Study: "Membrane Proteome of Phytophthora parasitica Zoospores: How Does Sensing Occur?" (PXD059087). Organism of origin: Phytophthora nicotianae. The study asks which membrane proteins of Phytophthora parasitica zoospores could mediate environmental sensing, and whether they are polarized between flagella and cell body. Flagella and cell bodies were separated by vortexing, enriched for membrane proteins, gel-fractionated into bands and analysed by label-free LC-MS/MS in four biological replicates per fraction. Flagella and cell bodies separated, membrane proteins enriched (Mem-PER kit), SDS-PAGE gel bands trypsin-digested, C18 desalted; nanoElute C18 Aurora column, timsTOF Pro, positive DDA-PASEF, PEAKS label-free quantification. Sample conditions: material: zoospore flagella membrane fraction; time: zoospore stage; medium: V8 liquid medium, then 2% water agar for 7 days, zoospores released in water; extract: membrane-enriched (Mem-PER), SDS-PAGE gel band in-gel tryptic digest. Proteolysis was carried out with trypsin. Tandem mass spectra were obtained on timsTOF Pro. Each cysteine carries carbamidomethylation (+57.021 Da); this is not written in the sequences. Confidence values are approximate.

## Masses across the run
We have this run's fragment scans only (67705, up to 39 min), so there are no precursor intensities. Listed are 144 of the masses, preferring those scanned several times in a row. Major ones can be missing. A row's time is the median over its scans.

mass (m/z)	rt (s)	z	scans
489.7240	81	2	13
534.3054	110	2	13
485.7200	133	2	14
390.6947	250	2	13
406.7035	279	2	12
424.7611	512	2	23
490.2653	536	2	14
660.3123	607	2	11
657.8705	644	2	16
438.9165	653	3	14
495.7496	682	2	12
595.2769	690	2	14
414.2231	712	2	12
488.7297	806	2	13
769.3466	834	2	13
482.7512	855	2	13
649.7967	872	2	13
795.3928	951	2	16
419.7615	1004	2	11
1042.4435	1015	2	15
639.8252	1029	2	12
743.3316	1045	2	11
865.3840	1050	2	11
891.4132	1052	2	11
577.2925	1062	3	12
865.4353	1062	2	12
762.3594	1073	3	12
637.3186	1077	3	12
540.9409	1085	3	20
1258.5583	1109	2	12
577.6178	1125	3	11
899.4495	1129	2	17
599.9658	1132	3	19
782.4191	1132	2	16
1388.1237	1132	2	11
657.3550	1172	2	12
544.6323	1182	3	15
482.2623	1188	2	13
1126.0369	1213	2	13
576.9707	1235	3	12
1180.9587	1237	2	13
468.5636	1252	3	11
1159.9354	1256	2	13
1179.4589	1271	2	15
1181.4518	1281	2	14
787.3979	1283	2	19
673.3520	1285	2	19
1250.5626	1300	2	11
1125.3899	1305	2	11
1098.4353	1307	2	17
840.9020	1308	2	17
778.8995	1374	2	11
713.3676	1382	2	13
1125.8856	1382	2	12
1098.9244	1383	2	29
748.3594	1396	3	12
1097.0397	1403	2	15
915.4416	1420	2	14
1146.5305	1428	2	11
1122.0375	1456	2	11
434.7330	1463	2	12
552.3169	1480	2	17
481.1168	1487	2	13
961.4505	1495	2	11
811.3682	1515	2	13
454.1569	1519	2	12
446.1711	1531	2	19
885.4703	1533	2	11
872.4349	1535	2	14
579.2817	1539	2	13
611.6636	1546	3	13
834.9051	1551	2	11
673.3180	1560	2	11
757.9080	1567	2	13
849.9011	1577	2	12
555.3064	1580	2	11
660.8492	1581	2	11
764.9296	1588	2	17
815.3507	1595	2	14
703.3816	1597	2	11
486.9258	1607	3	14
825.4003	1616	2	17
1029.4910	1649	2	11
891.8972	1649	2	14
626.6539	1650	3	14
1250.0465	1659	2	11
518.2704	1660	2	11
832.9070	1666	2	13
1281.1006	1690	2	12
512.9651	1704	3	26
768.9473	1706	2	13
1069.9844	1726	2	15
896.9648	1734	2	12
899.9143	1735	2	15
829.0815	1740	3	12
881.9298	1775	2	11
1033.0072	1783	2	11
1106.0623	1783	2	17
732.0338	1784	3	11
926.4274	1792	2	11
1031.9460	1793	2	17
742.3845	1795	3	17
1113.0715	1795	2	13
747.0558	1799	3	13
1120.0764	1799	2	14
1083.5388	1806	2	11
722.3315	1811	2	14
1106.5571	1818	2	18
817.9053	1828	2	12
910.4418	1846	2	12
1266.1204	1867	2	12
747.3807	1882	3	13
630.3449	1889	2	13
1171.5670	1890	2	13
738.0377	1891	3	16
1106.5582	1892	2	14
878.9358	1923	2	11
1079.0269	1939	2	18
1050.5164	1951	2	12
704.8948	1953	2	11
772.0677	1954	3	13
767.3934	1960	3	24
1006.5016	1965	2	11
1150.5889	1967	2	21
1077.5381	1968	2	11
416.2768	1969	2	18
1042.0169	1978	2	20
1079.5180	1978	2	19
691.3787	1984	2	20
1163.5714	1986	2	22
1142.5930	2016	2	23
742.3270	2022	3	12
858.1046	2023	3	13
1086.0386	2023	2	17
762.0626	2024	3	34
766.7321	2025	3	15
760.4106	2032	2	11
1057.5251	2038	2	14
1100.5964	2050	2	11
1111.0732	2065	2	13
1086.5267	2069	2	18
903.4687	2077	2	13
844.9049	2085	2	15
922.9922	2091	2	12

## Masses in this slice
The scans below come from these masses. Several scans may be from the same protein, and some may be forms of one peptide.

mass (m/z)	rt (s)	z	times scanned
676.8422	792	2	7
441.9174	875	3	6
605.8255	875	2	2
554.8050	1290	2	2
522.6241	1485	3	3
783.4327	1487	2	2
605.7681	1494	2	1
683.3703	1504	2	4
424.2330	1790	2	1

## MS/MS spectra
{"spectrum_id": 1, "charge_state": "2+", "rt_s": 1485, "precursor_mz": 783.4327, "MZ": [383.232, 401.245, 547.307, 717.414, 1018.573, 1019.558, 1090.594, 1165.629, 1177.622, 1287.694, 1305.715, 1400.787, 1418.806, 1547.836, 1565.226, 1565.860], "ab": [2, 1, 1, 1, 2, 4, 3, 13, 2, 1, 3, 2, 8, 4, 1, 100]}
Assigned peaks: 383.232 b4-H2O, 401.245 b4, 547.307 y5, 717.414 y7, 1019.558 b10, 1090.594 b11, 1165.629 y11, 1177.622 b12, 1287.694 b13-H2O, 1305.715 b13, 1400.787 b14-H2O, 1418.806 b14, 1565.860 prec
Potential peptides:
  LSTVPHVDAVASKLQ[Deamidated]	99%
Source protein: Mitochondrial-processing peptidase subunit alpha-2 (AM587_10016990, W2IFE1)

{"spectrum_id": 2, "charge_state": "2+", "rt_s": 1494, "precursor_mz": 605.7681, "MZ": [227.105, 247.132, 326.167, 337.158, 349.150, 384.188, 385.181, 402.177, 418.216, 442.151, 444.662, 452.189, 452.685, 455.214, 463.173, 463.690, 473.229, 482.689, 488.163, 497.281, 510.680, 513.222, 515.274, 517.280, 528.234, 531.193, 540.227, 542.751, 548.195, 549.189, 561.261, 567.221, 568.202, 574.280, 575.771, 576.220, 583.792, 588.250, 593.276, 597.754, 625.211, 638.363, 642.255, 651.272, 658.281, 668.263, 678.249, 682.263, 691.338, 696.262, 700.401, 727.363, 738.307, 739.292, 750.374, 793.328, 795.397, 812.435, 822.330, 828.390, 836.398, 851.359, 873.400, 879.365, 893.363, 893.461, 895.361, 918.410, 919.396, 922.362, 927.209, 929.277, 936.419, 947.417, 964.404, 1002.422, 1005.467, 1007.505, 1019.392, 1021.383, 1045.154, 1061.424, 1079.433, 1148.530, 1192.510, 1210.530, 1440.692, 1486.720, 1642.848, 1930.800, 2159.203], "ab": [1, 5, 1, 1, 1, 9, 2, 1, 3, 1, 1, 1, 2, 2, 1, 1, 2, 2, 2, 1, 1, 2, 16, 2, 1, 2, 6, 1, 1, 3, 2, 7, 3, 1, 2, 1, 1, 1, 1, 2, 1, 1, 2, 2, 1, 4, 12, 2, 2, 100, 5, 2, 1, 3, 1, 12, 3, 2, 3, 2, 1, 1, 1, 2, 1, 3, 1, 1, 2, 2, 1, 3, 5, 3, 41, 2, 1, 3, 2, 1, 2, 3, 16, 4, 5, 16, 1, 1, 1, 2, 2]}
Assigned peaks: -
Potential peptides: unassigned

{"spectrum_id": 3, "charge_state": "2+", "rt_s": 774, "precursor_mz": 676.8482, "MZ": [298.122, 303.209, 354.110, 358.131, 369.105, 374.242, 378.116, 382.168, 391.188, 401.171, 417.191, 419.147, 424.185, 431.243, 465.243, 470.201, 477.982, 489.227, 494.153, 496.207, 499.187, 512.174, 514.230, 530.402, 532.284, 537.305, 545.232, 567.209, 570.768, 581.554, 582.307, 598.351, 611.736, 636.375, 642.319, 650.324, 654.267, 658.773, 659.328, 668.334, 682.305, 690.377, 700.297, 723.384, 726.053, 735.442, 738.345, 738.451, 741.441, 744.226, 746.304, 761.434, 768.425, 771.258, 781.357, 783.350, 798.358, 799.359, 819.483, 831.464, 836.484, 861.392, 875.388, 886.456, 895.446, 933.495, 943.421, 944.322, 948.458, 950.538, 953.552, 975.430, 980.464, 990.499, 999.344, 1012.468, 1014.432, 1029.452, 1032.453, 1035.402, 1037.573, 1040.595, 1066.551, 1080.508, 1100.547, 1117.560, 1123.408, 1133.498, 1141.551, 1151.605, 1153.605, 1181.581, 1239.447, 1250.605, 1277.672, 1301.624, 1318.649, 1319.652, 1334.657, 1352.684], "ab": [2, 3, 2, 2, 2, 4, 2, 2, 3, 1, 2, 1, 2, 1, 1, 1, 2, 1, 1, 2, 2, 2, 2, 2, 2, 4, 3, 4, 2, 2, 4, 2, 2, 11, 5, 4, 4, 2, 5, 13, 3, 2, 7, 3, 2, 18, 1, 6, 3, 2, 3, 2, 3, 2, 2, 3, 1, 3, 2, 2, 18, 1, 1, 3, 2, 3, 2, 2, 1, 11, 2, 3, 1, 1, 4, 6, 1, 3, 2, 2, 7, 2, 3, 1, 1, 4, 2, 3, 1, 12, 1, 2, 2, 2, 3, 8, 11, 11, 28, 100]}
Assigned peaks: 374.242 y4, 499.187 b5-H2O, 537.305 y5, 636.375 y6, 668.334 prec-NH3²⁺, 700.297 b7-NH3, 735.442 y7, 799.359 b8-NH3, 836.484 y8, 933.495 y9-NH3, 950.538 y9, 1037.573 y10, 1151.605 y11, 1352.684 prec
Potential peptides:
  SNNSNTVVYAGVK	99%
Source protein: DUF4833 domain-containing protein (L914_19420, W2MCH9)

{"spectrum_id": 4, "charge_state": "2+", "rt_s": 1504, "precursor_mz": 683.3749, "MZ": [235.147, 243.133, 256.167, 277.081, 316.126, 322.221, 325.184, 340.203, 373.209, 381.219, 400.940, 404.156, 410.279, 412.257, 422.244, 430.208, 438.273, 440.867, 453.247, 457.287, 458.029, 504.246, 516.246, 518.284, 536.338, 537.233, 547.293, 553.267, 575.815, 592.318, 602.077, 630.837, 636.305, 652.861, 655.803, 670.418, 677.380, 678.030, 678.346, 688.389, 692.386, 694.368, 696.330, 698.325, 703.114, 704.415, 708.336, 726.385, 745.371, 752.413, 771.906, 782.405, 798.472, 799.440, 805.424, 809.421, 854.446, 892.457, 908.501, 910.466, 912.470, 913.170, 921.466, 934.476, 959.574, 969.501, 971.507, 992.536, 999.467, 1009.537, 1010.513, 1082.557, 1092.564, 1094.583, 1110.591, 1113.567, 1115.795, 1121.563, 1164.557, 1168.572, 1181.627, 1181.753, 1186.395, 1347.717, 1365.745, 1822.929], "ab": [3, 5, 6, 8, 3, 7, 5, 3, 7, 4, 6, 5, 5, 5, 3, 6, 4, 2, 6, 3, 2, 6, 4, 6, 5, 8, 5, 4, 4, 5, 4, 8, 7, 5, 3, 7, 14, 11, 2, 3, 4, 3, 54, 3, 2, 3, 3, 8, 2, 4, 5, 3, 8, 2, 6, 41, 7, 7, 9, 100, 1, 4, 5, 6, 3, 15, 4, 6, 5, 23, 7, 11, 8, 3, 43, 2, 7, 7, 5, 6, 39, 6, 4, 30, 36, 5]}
Assigned peaks: 256.167 b3, 316.126 NSN internal, 373.209 ATVT internal, 381.219 y3, 438.273 b5-H2O, 670.418 b7, 696.330 y6, 809.421 y7, 892.457 y8-H2O, 910.466 y8, 1009.537 y9, 1092.564 y10-H2O, 1110.591 y10, 1181.627 y11, 1365.745 prec
Potential peptides:
  AIATVTINSNSFK	99%
Source protein: Cell 12A endoglucanase (AM587_10012325, W2NZT6)

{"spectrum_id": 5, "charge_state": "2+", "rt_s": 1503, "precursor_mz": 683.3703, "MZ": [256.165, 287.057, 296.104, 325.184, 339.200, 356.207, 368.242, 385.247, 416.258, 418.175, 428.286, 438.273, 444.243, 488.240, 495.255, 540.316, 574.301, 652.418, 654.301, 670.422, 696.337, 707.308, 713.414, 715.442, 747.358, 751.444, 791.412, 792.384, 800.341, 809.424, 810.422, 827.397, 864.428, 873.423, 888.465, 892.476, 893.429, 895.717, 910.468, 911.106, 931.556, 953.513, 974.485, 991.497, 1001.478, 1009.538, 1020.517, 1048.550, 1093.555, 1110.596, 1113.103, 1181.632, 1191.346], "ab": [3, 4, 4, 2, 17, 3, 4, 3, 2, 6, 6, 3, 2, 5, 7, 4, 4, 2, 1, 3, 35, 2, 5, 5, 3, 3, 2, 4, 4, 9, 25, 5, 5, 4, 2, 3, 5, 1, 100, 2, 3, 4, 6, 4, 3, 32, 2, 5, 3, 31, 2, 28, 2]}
The same precursor as scan 4 and at about the same time. Recurring here: scan 4's b3, b7, y6, y7, y8, y9, y10 and y11.
Assigned peaks: 256.165 b3, 339.200 b4-H2O, 385.247 IATV internal, 438.273 b5-H2O, 495.255 y4, 652.418 b7-H2O, 670.422 b7, 696.337 y6, 791.412 y7-H2O, 792.384 y7-NH3, 809.424 y7, 892.476 y8-H2O, 893.429 y8-NH3, 910.468 y8, 1009.538 y9, 1093.555 y10-NH3, 1110.596 y10, 1181.632 y11
Potential peptides:
  AIATVTINSNSFK	99%
Source protein: Cell 12A endoglucanase (AM587_10012325, W2NZT6)

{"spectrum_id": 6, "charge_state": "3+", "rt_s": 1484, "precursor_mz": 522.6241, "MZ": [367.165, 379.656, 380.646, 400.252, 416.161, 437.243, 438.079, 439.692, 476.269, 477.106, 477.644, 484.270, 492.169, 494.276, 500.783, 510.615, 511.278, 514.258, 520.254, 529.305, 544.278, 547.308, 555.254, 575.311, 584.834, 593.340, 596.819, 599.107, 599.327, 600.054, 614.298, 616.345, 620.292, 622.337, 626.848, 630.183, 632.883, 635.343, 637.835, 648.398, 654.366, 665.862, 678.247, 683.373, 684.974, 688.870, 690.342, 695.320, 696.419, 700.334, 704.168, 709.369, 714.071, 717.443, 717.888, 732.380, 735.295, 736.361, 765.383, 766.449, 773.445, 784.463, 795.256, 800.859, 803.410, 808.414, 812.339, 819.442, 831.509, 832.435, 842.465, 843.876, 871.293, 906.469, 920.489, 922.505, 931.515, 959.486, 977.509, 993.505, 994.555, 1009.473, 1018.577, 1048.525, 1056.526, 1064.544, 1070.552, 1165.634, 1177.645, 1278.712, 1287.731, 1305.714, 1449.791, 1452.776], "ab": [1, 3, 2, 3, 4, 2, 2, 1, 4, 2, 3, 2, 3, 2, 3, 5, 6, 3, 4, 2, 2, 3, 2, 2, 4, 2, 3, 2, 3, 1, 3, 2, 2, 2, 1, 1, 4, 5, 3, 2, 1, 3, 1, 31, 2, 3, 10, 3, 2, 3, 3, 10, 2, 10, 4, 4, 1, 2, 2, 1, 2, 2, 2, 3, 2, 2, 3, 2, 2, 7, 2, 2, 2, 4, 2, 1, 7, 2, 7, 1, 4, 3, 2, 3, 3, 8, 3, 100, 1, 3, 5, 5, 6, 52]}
The same neutral mass as scan 1, at another charge and at about the same time. The peaks in common include scan 1's b13, y5 and y11.
Assigned peaks: 476.269 y4, 520.254 PHVDA internal, 529.305 y5-H2O, 547.308 y5, 635.343 b6, 683.373 y13²⁺, 717.888 y14-H2O²⁺, 832.435 y8, 920.489 b9, 931.515 y9, 1165.634 y11, 1287.731 b13-H2O, 1305.714 b13, 1452.776 y14
Potential peptides:
  LSTVPHVDAVASKLQ[Deamidated]	98%
Source protein: Mitochondrial-processing peptidase subunit alpha-2 (AM587_10016990, W2IFE1)

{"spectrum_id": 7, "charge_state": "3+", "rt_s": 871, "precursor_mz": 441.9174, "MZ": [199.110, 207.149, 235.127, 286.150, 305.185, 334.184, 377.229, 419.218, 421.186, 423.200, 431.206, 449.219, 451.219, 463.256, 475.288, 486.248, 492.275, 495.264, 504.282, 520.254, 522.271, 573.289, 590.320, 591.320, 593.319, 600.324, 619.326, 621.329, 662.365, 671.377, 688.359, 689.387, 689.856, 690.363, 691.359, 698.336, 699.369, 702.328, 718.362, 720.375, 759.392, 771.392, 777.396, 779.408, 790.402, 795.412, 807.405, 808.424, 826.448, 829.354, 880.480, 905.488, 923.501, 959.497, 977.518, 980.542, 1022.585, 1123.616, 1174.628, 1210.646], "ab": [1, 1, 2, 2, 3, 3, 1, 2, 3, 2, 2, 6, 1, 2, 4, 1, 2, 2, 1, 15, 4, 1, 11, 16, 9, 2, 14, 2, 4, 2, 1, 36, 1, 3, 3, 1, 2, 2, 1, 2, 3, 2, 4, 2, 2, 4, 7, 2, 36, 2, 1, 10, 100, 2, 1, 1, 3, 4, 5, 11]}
Compared with scan 6, this peptide measures about 242.12 Da lighter. Moved by the same mass: that scan's y5 to 305.185 (y3 here), y8 to 590.320 (y6 here), y9 to 689.387 (y7 here), y11 to 923.501 (y9 here), y14 to 1210.646 (y12 here).
Assigned peaks: 305.185 y3, 423.200 HVDA internal, 449.219 PHVD internal, 475.288 y5, 520.254 PHVDA internal, 573.289 y6-NH3, 590.320 y6, 619.326 PHVDAV internal, 671.377 y7-H2O, 689.387 y7, 808.424 y8-H2O, 826.448 y8, 905.488 y9-H2O, 923.501 y9, 1022.585 y10, 1123.616 y11, 1210.646 y12
Potential peptides:
  LSTVPHVDAVASK	99%
Source protein: Mitochondrial-processing peptidase subunit alpha-2 (AM587_10016990, W2IFE1)

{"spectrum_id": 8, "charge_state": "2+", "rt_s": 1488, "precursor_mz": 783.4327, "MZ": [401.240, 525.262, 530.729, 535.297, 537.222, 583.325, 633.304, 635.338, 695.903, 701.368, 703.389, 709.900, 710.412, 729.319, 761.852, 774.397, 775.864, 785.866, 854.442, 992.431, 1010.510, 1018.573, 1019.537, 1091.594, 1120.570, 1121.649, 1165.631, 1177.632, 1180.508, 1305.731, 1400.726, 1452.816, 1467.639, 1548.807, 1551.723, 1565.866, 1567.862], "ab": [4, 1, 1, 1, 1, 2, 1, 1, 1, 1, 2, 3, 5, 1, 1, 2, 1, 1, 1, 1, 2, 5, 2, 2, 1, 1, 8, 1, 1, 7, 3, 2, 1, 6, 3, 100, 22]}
The same precursor as scan 1 and at about the same time. Recurring here: that scan's b4, b10, b12, b13 and y11.
Assigned peaks: 401.240 b4, 583.325 y11²⁺, 709.900 b14²⁺, 1019.537 b10, 1165.631 y11, 1177.632 b12, 1305.731 b13, 1565.866 prec
Potential peptides:
  LSTVPHVDAVASKLQ[Deamidated]	50%
Source protein: Mitochondrial-processing peptidase subunit alpha-2 (AM587_10016990, W2IFE1), if the peptide is right

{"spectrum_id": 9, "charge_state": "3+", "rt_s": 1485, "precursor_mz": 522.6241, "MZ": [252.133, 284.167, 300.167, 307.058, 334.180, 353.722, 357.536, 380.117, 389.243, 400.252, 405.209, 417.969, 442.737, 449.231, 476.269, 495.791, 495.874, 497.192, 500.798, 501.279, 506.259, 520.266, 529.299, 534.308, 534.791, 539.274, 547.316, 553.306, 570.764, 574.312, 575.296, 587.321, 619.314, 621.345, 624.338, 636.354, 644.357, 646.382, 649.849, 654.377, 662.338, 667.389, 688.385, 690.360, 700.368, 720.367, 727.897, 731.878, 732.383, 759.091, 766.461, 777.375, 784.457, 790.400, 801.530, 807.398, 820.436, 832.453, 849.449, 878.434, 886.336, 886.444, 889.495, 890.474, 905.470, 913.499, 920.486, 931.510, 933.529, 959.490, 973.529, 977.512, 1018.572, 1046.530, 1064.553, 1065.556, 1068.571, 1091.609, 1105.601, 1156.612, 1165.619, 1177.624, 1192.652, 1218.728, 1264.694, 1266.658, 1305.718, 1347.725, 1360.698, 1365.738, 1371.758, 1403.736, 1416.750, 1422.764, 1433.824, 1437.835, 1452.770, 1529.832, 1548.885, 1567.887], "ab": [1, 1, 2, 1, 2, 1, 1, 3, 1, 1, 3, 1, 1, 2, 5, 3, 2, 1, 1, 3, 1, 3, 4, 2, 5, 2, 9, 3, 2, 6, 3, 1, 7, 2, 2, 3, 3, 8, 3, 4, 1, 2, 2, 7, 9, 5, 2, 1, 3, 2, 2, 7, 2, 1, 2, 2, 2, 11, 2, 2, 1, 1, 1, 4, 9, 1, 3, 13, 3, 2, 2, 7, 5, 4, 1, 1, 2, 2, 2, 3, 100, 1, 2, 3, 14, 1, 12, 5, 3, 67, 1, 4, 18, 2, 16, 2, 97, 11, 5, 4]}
Same precursor as scan 6 and at about the same time. Recurring here: scan 6's b9, b13, y4, y5, y8, y9, y11 and y14.
Assigned peaks: 389.243 y3, 476.269 y4, 501.279 b10-H2O²⁺, 529.299 y5-H2O, 534.791 y10²⁺, 547.316 y5, 574.312 y11-H2O²⁺, 624.338 y12-NH3²⁺, 644.357 b13-H2O²⁺, 646.382 y6, 832.453 y8, 849.449 b8, 913.499 y9-H2O, 920.486 b9, 931.510 y9, 1068.571 y10, 1165.619 y11, 1177.624 b12, 1264.694 y12, 1305.718 b13, 1347.725 y13-H2O, 1365.738 y13, 1452.770 y14
Potential peptides:
  LSTVPHVDAVASKLQ[Deamidated]	99%
Source protein: Mitochondrial-processing peptidase subunit alpha-2 (AM587_10016990, W2IFE1)

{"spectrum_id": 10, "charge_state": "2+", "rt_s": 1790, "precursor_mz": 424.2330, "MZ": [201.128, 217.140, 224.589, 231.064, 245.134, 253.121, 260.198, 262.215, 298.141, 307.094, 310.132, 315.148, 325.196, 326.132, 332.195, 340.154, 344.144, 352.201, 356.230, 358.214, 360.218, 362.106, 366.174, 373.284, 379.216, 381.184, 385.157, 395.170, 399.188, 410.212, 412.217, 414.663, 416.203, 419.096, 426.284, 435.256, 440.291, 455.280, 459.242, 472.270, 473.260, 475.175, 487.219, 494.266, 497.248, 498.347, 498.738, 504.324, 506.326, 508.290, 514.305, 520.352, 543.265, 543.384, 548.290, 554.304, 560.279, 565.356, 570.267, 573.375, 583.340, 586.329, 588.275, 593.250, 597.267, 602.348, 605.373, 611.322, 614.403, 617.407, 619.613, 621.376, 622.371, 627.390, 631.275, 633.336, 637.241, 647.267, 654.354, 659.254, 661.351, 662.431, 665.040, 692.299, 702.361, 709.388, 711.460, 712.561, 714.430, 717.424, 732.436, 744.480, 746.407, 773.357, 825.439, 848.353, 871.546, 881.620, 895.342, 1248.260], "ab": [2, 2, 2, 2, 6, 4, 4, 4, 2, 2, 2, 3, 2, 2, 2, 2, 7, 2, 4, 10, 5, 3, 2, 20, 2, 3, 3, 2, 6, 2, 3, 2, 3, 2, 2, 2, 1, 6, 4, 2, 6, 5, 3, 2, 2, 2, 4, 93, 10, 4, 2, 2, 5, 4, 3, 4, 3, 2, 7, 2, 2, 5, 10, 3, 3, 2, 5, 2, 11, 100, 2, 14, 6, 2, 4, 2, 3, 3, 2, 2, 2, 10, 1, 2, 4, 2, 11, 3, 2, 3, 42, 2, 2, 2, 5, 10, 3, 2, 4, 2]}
Assigned peaks: -
Potential peptides: no confident match

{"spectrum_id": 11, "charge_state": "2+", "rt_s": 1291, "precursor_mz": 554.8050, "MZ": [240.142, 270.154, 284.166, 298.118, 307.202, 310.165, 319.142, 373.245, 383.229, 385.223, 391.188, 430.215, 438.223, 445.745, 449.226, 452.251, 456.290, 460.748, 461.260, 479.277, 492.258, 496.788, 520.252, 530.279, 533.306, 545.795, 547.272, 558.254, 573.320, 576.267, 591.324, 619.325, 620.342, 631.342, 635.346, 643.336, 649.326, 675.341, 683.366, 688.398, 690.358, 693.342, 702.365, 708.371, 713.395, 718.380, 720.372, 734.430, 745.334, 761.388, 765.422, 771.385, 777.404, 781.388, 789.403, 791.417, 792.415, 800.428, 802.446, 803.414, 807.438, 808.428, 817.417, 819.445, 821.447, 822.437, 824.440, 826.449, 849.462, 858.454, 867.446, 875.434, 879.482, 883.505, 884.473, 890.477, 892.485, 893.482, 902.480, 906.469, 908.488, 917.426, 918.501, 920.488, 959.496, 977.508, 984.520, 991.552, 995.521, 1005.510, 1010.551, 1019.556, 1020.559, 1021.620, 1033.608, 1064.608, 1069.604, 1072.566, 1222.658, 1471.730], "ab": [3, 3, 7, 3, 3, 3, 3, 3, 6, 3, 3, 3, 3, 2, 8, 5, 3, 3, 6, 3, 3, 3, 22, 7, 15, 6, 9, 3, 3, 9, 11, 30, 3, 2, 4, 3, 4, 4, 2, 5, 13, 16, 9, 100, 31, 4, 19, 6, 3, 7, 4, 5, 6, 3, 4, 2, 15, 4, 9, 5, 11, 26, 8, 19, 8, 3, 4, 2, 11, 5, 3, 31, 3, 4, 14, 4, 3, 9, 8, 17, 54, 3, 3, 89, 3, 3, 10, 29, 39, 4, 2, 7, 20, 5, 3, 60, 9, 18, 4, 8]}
Relative to scan 7, this peptide measures about 215.13 Da lighter. Moved by the same mass: scan 7's y9 to 708.371 (y7 here), y10 to 807.438 (y8 here), y11 to 908.488 (y9 here), y12 to 995.521 (y10 here).
Assigned peaks: 383.229 b4-H2O, 445.745 y9-H2O²⁺, 460.748 b9²⁺, 520.252 PHVDA internal, 619.325 PHVDAV internal, 690.358 y7-H2O, 708.371 y7, 734.430 b7, 807.438 y8, 890.477 y9-H2O, 902.480 b9-H2O, 908.488 y9, 920.488 b9, 977.508 y10-H2O, 995.521 y10, 1019.556 b10
Potential peptides:
  LSTVPHVDAVA	99%
Source protein: Mitochondrial-processing peptidase subunit alpha-2 (AM587_10016990, W2IFE1)

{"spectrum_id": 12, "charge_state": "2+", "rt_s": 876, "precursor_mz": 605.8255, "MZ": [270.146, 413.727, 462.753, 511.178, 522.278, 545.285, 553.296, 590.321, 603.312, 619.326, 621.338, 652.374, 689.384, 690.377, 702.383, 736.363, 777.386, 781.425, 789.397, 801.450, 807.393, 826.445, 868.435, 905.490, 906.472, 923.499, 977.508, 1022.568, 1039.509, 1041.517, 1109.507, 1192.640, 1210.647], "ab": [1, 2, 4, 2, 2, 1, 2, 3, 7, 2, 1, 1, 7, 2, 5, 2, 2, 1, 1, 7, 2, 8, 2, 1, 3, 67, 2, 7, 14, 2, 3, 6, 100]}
Compared with scan 7, this peptide measures about 113.09 Da lighter. The peaks in common include that scan's y6, y7, y8, y9 and y10.
Assigned peaks: 270.146 b3-H2O, 413.727 y8²⁺, 590.321 y6, 619.326 PHVDAV internal, 621.338 b6, 689.384 y7, 736.363 b7, 789.397 b8-H2O, 826.445 y8, 905.490 y9-H2O, 906.472 b9, 923.499 y9, 977.508 b10, 1022.568 y10, 1210.647 prec
Potential peptides:
  STVPHVDAVASK	99%
Source protein: Mitochondrial-processing peptidase subunit alpha-2 (AM587_10016990, W2IFE1)

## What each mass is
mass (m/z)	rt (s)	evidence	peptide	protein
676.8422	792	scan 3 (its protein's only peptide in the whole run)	SNNSNTVVYAGVK	DUF4833 domain-containing protein (W2MCH9) (rests on one peptide)
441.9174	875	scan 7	LSTVPHVDAVASK	Mitochondrial-processing peptidase subunit alpha-2 (W2IFE1)
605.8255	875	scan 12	STVPHVDAVASK	Mitochondrial-processing peptidase subunit alpha-2 (W2IFE1)
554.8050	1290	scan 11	LSTVPHVDAVA	Mitochondrial-processing peptidase subunit alpha-2 (W2IFE1)
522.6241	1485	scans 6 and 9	LSTVPHVDAVASKLQ[Deamidated]	Mitochondrial-processing peptidase subunit alpha-2 (W2IFE1)
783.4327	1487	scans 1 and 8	LSTVPHVDAVASKLQ[Deamidated]	Mitochondrial-processing peptidase subunit alpha-2 (W2IFE1)
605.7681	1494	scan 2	not assigned	-
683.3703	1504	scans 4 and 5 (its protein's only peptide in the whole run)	AIATVTINSNSFK	Cell 12A endoglucanase (W2NZT6) (rests on one peptide)
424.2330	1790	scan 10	not assigned	-

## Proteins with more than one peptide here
- Scans 1, 6, 7, 9, 11 and 12: 4 peptides of Mitochondrial-processing peptidase subunit alpha-2 (AM587_10016990, W2IFE1). These scans cover residues 433-447 of its 447 residues. Scan 8 may belong here too.